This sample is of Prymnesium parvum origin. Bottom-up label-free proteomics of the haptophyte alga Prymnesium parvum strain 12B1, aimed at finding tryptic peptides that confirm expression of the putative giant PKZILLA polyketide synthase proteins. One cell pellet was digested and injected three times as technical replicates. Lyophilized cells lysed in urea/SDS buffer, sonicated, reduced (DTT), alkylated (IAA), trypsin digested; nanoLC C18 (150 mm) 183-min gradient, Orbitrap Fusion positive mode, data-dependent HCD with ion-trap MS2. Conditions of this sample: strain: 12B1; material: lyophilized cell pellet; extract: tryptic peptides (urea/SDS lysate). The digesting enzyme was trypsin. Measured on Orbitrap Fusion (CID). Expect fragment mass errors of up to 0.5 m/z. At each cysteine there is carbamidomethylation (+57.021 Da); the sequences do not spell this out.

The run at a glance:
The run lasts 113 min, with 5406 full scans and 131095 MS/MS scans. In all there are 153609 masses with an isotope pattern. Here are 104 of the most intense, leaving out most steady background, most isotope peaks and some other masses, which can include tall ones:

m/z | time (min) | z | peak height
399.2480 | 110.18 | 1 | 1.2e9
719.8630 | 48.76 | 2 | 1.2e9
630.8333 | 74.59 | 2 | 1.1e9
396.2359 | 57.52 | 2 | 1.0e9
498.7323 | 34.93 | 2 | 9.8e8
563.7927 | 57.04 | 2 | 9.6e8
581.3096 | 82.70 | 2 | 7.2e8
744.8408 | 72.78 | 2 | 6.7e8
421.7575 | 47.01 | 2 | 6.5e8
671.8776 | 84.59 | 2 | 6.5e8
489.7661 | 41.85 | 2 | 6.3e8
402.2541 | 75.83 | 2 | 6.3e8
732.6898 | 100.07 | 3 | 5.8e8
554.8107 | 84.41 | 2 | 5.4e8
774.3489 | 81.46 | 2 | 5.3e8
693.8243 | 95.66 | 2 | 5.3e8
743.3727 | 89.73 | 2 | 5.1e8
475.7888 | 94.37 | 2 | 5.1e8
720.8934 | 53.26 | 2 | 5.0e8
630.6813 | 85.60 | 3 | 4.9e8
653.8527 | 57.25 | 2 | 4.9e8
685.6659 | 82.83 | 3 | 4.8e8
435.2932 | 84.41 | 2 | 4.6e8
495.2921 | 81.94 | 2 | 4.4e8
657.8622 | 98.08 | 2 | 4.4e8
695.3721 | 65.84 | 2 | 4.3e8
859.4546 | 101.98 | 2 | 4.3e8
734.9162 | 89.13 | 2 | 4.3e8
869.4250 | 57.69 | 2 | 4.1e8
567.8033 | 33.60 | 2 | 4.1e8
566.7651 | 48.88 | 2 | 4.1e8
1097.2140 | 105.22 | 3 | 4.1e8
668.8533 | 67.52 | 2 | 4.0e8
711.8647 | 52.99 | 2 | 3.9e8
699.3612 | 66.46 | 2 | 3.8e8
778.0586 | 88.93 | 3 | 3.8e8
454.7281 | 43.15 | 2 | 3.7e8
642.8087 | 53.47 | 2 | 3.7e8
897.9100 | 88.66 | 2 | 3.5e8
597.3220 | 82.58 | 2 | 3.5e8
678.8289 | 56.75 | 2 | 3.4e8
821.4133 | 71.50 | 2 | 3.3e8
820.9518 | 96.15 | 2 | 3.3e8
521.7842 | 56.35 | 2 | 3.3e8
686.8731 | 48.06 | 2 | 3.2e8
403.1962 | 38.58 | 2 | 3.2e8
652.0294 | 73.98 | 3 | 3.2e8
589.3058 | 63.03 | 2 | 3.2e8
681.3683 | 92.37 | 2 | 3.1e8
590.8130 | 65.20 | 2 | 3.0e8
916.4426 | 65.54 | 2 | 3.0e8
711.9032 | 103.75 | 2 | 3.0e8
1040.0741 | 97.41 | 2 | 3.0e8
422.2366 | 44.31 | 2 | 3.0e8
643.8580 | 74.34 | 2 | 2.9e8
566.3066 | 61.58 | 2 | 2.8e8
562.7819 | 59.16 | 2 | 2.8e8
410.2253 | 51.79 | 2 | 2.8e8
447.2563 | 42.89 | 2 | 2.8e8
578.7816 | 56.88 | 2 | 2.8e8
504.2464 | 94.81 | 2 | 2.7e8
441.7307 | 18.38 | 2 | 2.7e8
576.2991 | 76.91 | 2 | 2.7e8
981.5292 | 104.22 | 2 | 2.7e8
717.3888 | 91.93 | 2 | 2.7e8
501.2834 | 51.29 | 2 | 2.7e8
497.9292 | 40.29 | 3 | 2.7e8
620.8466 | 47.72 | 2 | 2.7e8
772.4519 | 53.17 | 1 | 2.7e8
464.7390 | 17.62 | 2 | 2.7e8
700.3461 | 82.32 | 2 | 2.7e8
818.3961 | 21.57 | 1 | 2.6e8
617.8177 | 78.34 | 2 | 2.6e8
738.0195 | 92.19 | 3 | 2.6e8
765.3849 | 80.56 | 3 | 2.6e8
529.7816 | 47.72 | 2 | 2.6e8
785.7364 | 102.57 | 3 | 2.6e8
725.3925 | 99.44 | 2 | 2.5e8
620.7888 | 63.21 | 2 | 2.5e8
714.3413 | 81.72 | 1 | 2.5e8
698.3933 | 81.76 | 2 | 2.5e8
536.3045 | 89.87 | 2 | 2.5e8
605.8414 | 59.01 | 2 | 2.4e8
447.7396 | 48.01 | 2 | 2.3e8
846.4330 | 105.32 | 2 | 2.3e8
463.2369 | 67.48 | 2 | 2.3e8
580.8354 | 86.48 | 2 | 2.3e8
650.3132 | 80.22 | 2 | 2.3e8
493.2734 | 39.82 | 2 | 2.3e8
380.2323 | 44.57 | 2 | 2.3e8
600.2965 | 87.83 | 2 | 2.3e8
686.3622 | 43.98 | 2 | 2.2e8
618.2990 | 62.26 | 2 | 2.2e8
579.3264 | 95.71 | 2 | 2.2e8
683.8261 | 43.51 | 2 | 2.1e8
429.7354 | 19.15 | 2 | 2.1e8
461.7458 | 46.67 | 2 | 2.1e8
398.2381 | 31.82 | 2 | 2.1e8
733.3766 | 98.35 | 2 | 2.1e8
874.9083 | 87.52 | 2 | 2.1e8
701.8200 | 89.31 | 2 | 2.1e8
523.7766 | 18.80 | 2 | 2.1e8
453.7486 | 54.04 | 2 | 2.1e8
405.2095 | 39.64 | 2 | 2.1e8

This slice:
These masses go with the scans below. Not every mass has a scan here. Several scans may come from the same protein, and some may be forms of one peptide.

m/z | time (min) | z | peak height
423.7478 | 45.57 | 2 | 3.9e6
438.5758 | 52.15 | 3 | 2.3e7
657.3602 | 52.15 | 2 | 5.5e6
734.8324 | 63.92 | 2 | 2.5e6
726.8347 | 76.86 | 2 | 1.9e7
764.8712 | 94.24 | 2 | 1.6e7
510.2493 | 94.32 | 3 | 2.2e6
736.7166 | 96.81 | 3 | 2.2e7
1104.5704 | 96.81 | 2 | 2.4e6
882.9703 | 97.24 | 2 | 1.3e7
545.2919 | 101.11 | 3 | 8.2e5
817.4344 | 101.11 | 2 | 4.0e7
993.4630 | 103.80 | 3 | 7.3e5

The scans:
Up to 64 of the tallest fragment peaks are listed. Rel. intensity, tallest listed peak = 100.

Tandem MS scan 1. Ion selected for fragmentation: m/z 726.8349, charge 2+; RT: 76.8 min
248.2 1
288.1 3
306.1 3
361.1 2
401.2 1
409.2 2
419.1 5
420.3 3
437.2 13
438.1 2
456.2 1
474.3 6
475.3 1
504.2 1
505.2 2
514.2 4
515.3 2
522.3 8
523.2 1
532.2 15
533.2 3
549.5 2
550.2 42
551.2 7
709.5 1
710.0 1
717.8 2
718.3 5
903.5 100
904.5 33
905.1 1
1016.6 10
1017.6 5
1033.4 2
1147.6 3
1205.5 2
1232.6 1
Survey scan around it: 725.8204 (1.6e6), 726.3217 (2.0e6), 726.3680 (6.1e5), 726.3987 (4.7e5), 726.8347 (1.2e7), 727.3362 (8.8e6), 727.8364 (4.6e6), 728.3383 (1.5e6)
Top candidate: SSMMIPSDALGDTK
Match confidence: 90%
Annotation: 248.2 (y(2)), 288.1 (b(3)-H2O), 306.1 (b(3)), 419.1 (b(4)-H2O), 420.3 (y(4)), 437.2 (b(4)), 438.1 (b(4) iso1), 522.3 (a(5)), 532.2 (b(5)-H2O), 550.2 (b(5)), 551.2 (b(5) iso1), 717.8 (precursor-H2O++), 903.5 (y(9)), 904.5 (y(9) iso1), 1016.6 (y(10)), 1017.6 (y(10) iso1), 1033.4 (b(10)), 1147.6 (y(11)), 1205.5 (b(12))

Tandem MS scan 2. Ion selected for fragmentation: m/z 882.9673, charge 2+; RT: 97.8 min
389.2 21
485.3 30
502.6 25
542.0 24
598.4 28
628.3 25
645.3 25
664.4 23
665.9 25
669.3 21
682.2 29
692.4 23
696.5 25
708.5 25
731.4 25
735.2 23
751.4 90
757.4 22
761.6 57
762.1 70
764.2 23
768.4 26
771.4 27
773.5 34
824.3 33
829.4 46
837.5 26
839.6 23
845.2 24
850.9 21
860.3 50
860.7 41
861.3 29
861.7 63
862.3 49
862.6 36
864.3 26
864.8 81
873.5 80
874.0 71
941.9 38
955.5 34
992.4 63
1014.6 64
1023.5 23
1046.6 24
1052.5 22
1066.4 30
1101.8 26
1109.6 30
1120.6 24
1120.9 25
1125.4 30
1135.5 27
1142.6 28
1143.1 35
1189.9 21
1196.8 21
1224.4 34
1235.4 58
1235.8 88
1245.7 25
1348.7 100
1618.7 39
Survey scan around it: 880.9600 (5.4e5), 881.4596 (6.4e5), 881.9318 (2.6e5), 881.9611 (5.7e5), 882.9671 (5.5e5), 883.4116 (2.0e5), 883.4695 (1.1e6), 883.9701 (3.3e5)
Top candidate: FGVILDQLQSSTSLEK
Match confidence: 99%
Annotation: 389.2 (y(3)), 645.3 (b(6)), 664.4 (y(6)), 731.4 (y(13)++), 751.4 (y(7)), 773.5 (b(7)), 874.0 (precursor-H2O++), 992.4 (y(9)), 1014.6 (b(9)), 1101.8 (b(10)), 1120.6 (y(10)), 1235.8 (y(11)), 1348.7 (y(12)), 1618.7 (b(15))

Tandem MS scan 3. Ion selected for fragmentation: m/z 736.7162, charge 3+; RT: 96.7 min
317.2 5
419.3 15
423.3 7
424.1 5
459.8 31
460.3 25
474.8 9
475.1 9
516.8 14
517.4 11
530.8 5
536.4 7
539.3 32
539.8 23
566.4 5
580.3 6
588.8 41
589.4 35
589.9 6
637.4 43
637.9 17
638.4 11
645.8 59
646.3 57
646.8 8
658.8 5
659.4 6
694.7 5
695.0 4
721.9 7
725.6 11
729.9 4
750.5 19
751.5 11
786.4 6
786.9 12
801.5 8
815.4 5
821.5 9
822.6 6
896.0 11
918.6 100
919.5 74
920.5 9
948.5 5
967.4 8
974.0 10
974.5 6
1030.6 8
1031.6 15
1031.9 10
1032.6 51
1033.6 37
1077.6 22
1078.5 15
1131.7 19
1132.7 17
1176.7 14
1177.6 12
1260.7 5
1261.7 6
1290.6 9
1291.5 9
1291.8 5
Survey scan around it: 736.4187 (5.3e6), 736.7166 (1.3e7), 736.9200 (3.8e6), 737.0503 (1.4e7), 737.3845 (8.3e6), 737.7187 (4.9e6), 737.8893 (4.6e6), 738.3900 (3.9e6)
Top candidate: YVRPGNNFEVNPAITLFEK
Match confidence: 99%
Annotation: 419.3 (b(3)), 423.3 (y(3)), 459.8 (y(8)++), 475.1 (b(8)++), 516.8 (y(9)++), 536.4 (y(4)), 539.3 (b(9)++), 566.4 (y(10)++), 588.8 (b(10)++), 637.4 (y(5)), 645.8 (b(11)++), 659.4 (a(6)), 694.7 (b(12)++), 729.9 (b(13)++), 750.5 (y(6)), 751.5 (y(6) iso1), 786.4 (b(14)++), 801.5 (b(7)), 821.5 (y(7)), 822.6 (y(7) iso1), 918.6 (y(8)), 919.5 (y(8) iso1), 948.5 (b(8)), 967.4 (b(17)++), 1031.6 (b(18)++), 1032.6 (y(9)), 1033.6 (y(9) iso1), 1077.6 (b(9)), 1078.5 (b(9) iso1), 1131.7 (y(10)), 1176.7 (b(10)), 1177.6 (b(10) iso1), 1260.7 (y(11)), 1290.6 (b(11)), 1291.5 (b(11) iso1)

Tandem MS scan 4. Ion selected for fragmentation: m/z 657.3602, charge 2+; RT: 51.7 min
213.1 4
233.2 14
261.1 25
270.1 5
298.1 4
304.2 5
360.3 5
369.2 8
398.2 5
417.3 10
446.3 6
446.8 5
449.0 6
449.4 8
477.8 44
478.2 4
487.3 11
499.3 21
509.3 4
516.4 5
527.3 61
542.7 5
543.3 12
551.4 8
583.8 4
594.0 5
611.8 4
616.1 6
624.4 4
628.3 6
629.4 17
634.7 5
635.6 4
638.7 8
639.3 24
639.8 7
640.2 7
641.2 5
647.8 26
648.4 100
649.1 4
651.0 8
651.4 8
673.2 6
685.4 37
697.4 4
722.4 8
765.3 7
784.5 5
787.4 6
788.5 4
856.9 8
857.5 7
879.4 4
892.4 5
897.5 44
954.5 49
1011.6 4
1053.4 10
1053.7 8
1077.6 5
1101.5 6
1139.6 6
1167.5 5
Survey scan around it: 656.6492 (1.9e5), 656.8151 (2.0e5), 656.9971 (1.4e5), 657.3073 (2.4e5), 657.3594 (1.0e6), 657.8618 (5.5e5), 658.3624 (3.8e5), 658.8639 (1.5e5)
Top candidate: FLVGPDGEPVKR
Match confidence: 99%
Annotation: 233.2 (a(2)), 261.1 (b(2)), 360.3 (b(3)), 417.3 (b(4)), 449.4 (y(8)++), 477.8 (y(9)++), 499.3 (y(4)), 527.3 (y(10)++), 628.3 (y(5)), 629.4 (b(6)), 648.4 (precursor-H2O++), 685.4 (y(6)), 787.4 (a(8)), 879.4 (y(8)-H2O), 897.5 (y(8)), 954.5 (y(9)), 1011.6 (b(10)), 1053.7 (y(10)), 1139.6 (b(11))

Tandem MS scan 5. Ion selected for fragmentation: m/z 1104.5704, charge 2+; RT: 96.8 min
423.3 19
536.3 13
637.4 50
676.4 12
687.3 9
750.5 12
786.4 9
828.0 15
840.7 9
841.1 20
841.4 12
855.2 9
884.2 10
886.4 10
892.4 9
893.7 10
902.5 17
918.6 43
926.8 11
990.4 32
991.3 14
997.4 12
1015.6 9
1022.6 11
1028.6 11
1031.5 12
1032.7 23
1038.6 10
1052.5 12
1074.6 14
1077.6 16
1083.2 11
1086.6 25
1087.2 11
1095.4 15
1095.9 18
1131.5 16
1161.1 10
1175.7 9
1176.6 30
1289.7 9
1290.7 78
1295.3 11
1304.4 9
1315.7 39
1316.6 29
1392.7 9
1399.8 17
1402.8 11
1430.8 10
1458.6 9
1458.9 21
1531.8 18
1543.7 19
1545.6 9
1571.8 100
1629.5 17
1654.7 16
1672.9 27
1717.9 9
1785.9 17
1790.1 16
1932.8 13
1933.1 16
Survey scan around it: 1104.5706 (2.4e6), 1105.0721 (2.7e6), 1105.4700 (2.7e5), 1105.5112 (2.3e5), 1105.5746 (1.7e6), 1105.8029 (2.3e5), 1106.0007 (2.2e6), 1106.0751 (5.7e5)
The same neutral mass as scan 3, in a different charge state and at about the same time. The peaks in common include scan 3's b(11), b(14)++, y(3), y(4), y(5), y(6), y(8) and y(9).
Top candidate: YVRPGNNFEVNPAITLFEK
Match confidence: 99%
Annotation: 423.3 (y(3)), 536.3 (y(4)), 637.4 (y(5)), 687.3 (b(6)), 750.5 (y(6)), 786.4 (b(14)++), 893.7 (b(16)++), 918.6 (y(8)), 1015.6 (y(9)-NH3), 1032.7 (y(9)), 1077.6 (b(9)), 1095.9 (precursor-H2O++), 1176.6 (b(10)), 1290.7 (b(11)), 1430.8 (a(13)), 1458.9 (b(13)), 1571.8 (b(14)), 1672.9 (b(15)), 1785.9 (b(16)), 1790.1 (y(16)), 1933.1 (b(17))

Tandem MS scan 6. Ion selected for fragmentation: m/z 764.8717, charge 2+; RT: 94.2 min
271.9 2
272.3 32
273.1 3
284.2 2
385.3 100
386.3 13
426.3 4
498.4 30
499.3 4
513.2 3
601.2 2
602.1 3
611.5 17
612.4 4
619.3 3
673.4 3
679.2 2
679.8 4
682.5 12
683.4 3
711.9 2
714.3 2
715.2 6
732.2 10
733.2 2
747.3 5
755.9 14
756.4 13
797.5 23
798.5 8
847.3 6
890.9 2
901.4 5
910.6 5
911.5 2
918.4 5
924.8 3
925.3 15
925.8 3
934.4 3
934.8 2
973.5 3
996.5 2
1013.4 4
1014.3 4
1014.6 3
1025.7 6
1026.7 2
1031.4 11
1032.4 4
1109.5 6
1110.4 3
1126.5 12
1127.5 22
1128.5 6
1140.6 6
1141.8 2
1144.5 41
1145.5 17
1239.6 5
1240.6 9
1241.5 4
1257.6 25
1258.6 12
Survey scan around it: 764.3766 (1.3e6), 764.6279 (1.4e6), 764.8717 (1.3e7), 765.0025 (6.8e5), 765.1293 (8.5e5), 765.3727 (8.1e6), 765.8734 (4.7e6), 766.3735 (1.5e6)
Top candidate: GNGCDDIDALILPR
Match confidence: 99%
Annotation: 272.3 (y(2)), 385.3 (y(3)), 386.3 (y(3) iso1), 498.4 (y(4)), 499.3 (y(4) iso1), 601.2 (b(6)-H2O), 602.1 (b(6)-NH3), 611.5 (y(5)), 612.4 (y(5) iso1), 619.3 (b(6)), 682.5 (y(6)), 683.4 (y(6) iso1), 714.3 (b(7)-H2O), 715.2 (b(7)-NH3), 732.2 (b(7)), 733.2 (b(7) iso1), 755.9 (precursor-H2O++), 797.5 (y(7)), 798.5 (y(7) iso1), 847.3 (b(8)), 901.4 (b(9)-NH3), 910.6 (y(8)), 911.5 (y(8) iso1), 918.4 (b(9)), 1013.4 (b(10)-H2O), 1025.7 (y(9)), 1026.7 (y(9) iso1), 1031.4 (b(10)), 1032.4 (b(10) iso1), 1126.5 (b(11)-H2O), 1127.5 (b(11)-NH3), 1128.5 (b(11)-NH3 iso1), 1140.6 (y(10)), 1141.8 (y(10) iso1), 1144.5 (b(11)), 1145.5 (b(11) iso1), 1239.6 (b(12)-H2O), 1240.6 (b(12)-NH3), 1241.5 (b(12)-NH3 iso1), 1257.6 (b(12)), 1258.6 (b(12) iso1)

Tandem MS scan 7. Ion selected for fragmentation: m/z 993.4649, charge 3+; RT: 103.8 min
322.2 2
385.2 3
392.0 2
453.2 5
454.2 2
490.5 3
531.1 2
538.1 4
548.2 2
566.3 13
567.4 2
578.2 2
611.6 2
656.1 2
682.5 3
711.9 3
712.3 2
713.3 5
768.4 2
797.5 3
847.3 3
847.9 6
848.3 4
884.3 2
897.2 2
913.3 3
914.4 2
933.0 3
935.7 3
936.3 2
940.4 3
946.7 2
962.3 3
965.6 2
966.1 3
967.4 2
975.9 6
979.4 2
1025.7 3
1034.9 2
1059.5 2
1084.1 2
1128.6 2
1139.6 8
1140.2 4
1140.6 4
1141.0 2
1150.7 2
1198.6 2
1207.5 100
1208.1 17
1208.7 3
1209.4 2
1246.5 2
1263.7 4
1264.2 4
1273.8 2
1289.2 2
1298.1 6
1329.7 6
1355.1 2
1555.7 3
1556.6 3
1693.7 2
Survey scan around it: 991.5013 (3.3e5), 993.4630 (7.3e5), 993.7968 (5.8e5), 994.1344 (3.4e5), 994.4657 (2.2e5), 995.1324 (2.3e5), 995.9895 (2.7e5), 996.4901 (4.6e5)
Compared with scan 6, the neutral mass is about 1449.64 Da heavier. Shared peaks include scan 6's y(3), y(6), y(7) and y(9).
Top candidate: SSM(ox)MIPSDALGDTKGNGCDDIDALILPR
Match confidence: 70%
Runners-up: SSMM(ox)IPSDALGDTKGNGCDDIDALILPR (20%)
Annotation for the leading candidate: 322.2 (b(3)), 385.2 (y(3)), 453.2 (b(4)), 454.2 (b(4) iso1), 566.3 (b(5)), 567.4 (b(5) iso1), 682.5 (y(6)), 797.5 (y(7)), 847.3 (b(8)-H2O), 965.6 (y(18)++), 1025.7 (y(9)), 1034.9 (b(20)++), 1207.5 (y(23)++), 1263.7 (y(24)++), 1298.1 (b(25)++)

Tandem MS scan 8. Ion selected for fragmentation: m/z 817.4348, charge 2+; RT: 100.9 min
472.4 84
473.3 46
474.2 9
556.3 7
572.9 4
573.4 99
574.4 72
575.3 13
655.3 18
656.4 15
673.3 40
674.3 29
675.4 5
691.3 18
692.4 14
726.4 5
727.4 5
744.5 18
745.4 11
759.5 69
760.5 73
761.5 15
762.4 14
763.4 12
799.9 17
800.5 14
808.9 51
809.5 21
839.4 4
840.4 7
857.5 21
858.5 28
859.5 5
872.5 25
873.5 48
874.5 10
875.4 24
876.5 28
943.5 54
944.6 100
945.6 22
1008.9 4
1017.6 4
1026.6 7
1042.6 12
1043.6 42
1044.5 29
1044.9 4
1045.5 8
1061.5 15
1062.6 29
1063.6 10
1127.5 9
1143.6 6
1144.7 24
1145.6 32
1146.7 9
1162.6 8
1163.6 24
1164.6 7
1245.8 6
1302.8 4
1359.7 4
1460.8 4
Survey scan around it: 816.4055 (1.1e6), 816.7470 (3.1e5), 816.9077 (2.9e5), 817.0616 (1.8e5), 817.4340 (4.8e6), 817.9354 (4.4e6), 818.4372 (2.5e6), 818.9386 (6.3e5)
Top candidate: AGFGGTTVALWTPVTR
Match confidence: 90%
Annotation: 472.4 (y(4)), 556.3 (y(5)-NH3), 573.4 (y(5)), 673.3 (b(8)-H2O), 691.3 (b(8)), 744.5 (b(9)-H2O or y(14)-H2O++), 759.5 (y(6)), 857.5 (b(10)-H2O), 872.5 (y(7)), 875.4 (b(10)), 943.5 (y(8)), 1042.6 (y(9)), 1043.6 (b(11)-H2O), 1044.5 (b(11)-H2O iso1), 1061.5 (b(11)), 1143.6 (y(10)), 1144.7 (b(12)-H2O), 1162.6 (b(12))

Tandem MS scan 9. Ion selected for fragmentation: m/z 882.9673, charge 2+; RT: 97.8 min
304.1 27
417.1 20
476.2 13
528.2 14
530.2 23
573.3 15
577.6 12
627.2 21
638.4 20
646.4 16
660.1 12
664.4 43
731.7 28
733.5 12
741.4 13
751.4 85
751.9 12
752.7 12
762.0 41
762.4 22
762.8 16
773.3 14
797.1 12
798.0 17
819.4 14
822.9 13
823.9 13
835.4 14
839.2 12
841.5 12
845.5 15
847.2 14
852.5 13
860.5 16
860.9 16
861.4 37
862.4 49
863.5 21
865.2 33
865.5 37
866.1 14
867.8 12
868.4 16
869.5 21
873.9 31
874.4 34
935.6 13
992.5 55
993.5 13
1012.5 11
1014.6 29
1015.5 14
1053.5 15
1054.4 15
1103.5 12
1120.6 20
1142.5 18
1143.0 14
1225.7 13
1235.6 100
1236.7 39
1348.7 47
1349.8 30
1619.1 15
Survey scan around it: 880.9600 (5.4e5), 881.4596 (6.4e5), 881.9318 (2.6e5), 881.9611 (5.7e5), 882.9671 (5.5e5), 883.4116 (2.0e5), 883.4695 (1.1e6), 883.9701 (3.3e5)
Same precursor as scan 2 and at about the same time. The peaks in common include that scan's b(9), y(6), y(7), y(9), y(10), y(11), y(12) and y(13)++.
Top candidate: FGVILDQLQSSTSLEK
Match confidence: 99%
Annotation: 304.1 (b(3)), 417.1 (b(4)), 476.2 (y(4)), 530.2 (b(5)), 646.4 (y(6)-H2O), 664.4 (y(6)), 731.7 (y(13)++), 751.4 (y(7)), 773.3 (b(7)), 862.4 (y(8)-NH3), 863.5 (y(8)-NH3 iso1), 868.4 (b(8)-H2O), 869.5 (b(8)-NH3), 874.4 (precursor-H2O++), 992.5 (y(9)), 993.5 (y(9) iso1), 1014.6 (b(9)), 1015.5 (b(9) iso1), 1120.6 (y(10)), 1235.6 (y(11)), 1236.7 (y(11) iso1), 1348.7 (y(12)), 1349.8 (y(12) iso1)

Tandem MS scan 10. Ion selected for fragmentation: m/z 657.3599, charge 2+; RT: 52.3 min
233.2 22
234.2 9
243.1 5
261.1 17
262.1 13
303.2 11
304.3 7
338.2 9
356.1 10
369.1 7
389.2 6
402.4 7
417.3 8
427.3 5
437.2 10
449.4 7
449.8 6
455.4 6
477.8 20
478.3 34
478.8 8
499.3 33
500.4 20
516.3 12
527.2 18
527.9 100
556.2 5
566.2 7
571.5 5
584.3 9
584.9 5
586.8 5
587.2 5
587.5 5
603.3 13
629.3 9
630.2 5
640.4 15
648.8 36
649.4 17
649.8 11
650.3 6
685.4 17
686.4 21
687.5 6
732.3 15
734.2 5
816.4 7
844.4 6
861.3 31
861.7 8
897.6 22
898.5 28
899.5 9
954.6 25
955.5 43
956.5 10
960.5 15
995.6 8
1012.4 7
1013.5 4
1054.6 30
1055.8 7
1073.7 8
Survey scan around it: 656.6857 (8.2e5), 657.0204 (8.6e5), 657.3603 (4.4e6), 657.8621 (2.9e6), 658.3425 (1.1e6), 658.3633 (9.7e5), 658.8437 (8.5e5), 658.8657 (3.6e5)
The same precursor as scan 4. The peaks in common include that scan's b(6), y(4), y(6), y(8), y(8)++, y(9), y(9)++ and y(10)++.
Top candidate: FLVGPDGEPVKR
Match confidence: 99%
Annotation: 233.2 (a(2)), 243.1 (b(2)-H2O), 261.1 (b(2)), 303.2 (y(2)), 389.2 (a(4)), 402.4 (y(3)), 417.3 (b(4)), 449.4 (y(8)++), 477.8 (y(9)++), 499.3 (y(4)), 527.2 (y(10)++), 584.3 (y(11)++), 629.3 (b(6)), 630.2 (b(6) iso1), 648.8 (precursor-H2O++), 685.4 (y(6)), 686.4 (b(7)), 687.5 (b(7) iso1), 897.6 (y(8)), 954.6 (y(9))

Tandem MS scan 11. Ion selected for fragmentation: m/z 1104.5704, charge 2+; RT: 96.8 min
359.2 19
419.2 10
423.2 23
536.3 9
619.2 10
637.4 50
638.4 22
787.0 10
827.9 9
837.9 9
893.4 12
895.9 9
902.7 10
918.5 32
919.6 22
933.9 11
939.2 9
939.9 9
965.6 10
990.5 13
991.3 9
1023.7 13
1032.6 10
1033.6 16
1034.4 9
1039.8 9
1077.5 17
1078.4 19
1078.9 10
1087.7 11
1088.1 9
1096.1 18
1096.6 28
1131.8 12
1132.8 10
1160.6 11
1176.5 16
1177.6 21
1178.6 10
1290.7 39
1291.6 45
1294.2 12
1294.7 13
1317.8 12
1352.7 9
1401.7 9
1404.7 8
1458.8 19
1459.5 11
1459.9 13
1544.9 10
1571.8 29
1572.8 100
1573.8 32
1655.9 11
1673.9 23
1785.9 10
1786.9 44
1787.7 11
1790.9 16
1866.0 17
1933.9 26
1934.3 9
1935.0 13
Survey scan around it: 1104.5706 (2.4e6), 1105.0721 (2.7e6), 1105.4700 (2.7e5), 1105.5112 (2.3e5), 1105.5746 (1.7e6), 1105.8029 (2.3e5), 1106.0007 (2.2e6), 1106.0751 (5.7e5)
The same precursor as scan 5 and at about the same time. The peaks in common include that scan's b(13), b(14), b(16), y(3), y(4), y(5), y(8) and y(9).
Top candidate: YVRPGNNFEVNPAITLFEK
Match confidence: 90%
Annotation: 419.2 (b(3)), 423.2 (y(3)), 536.3 (y(4)), 637.4 (y(5)), 638.4 (y(5) iso1), 918.5 (y(8)), 919.6 (y(8) iso1), 1032.6 (y(9)), 1077.5 (b(9)), 1131.8 (y(10)), 1132.8 (y(10) iso1), 1176.5 (b(10)), 1290.7 (b(11)), 1458.8 (b(13)), 1571.8 (b(14)), 1655.9 (b(15)-NH3), 1785.9 (b(16))

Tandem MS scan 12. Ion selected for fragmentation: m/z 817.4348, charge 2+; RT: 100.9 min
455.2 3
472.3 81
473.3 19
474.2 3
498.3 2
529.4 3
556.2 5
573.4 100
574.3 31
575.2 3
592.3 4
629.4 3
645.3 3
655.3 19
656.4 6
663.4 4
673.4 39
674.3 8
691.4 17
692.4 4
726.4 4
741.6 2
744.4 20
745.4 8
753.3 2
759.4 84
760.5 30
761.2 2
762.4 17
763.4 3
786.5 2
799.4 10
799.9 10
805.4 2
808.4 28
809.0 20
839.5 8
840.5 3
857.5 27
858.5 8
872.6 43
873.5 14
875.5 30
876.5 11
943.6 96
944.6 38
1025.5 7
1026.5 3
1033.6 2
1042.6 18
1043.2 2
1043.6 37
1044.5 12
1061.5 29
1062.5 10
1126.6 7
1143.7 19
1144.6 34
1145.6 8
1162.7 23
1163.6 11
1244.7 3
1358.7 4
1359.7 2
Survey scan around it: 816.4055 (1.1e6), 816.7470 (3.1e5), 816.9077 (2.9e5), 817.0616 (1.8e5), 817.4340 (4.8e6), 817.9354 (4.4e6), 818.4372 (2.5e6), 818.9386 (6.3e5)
The same precursor as scan 8 and at about the same time. The peaks in common include scan 8's b(12), y(4), y(5), y(6), y(7), y(8), y(9) and y(10).
Top candidate: AGFGGTTVALWTPVTR
Match confidence: 99%
Annotation: 455.2 (y(4)-NH3), 472.3 (y(4)), 573.4 (y(5)), 574.3 (y(5) iso1), 592.3 (b(7)), 663.4 (a(8)), 673.4 (b(8)-H2O), 674.3 (b(8)-H2O iso1), 691.4 (b(8)), 692.4 (b(8) iso1), 744.4 (b(9)-H2O), 745.4 (b(9)-H2O iso1), 759.4 (y(6)), 760.5 (y(6) iso1), 762.4 (b(9)), 763.4 (b(9) iso1), 808.4 (precursor-H2O++), 857.5 (b(10)-H2O), 858.5 (b(10)-H2O iso1), 872.6 (y(7)), 873.5 (y(7) iso1), 875.5 (b(10)), 876.5 (b(10) iso1), 943.6 (y(8)), 944.6 (y(8) iso1), 1033.6 (a(11)), 1042.6 (y(9)), 1043.6 (b(11)-H2O), 1044.5 (b(11)-H2O iso1), 1061.5 (b(11)), 1062.5 (b(11) iso1), 1126.6 (y(10)-NH3), 1143.7 (y(10)), 1144.6 (b(12)-H2O), 1145.6 (b(12)-H2O iso1), 1162.7 (b(12)), 1163.6 (b(12) iso1), 1244.7 (y(11))

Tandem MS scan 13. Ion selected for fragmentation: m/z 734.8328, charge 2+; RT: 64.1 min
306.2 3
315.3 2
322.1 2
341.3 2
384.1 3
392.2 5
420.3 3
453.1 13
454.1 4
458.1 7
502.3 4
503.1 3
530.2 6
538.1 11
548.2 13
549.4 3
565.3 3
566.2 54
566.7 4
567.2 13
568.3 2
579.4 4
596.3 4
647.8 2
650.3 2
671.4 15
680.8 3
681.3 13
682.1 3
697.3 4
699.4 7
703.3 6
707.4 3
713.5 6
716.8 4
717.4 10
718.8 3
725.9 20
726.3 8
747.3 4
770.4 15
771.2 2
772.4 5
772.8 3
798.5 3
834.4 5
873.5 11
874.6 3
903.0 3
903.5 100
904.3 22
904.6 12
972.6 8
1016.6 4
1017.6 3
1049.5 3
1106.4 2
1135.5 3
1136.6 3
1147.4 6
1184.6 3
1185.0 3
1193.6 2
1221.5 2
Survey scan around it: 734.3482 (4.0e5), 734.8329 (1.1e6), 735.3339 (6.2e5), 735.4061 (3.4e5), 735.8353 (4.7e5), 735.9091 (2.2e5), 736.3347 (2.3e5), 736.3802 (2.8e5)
Compared with scan 1, the neutral mass is about 16.00 Da heavier. Recurring here: that scan's y(4), y(9), y(10) and y(11). Shifted by that mass: scan 1's b(3) to 322.1, b(4) to 453.1, b(5) to 566.2, b(10) to 1049.5, b(12) to 1221.5.
Top candidate: SSM(ox)MIPSDALGDTK
Match confidence: 90%
Runners-up: SSMM(ox)IPSDALGDTK (10%)
Annotation for the leading candidate: 322.1 (b(3)), 420.3 (y(4)), 453.1 (b(4)), 454.1 (b(4) iso1), 538.1 (a(5)), 548.2 (b(5)-H2O), 549.4 (b(5)-H2O iso1), 566.2 (b(5)), 725.9 (precursor-H2O++), 903.5 (y(9)), 1016.6 (y(10)), 1017.6 (y(10) iso1), 1049.5 (b(10)), 1106.4 (b(11)), 1147.4 (y(11)), 1221.5 (b(12))

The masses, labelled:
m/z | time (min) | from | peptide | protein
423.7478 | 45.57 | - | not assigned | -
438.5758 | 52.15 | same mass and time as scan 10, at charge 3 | FLVGPDGEPVKR | Glutathione peroxidase (A0AB34JJK8)
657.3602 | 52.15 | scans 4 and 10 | FLVGPDGEPVKR | Glutathione peroxidase (A0AB34JJK8)
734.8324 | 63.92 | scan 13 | SSM(ox)MIPSDALGDTK (site uncertain) | Glutathione peroxidase (A0AB34JJK8)
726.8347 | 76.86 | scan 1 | SSMMIPSDALGDTK | Glutathione peroxidase (A0AB34JJK8)
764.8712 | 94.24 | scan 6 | GNGCDDIDALILPR | Glutathione peroxidase (A0AB34JJK8)
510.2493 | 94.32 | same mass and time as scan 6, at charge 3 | GNGCDDIDALILPR | Glutathione peroxidase (A0AB34JJK8)
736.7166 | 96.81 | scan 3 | YVRPGNNFEVNPAITLFEK | Glutathione peroxidase (A0AB34JJK8)
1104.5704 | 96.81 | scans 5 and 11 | YVRPGNNFEVNPAITLFEK | Glutathione peroxidase (A0AB34JJK8)
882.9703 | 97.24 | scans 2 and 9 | FGVILDQLQSSTSLEK | Leucine-rich repeat-containing N-terminal plant-type domain-containing protein (A0AB34JQJ8)
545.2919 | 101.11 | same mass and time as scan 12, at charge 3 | AGFGGTTVALWTPVTR | Glutathione peroxidase (A0AB34JJK8)
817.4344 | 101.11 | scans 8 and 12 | AGFGGTTVALWTPVTR | Glutathione peroxidase (A0AB34JJK8)
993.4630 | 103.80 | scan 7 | SSM(ox)MIPSDALGDTKGNGCDDIDALILPR (site uncertain) | Glutathione peroxidase (A0AB34JJK8)

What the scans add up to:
- Scans 1, 3, 4, 5, 6, 7, 8, 10, 11, 12 and 13: 6 peptides of Glutathione peroxidase (AB1Y20_021876, A0AB34JJK8). These scans cover residues 39-57, 74-117 and 127-138 of its 156 residues.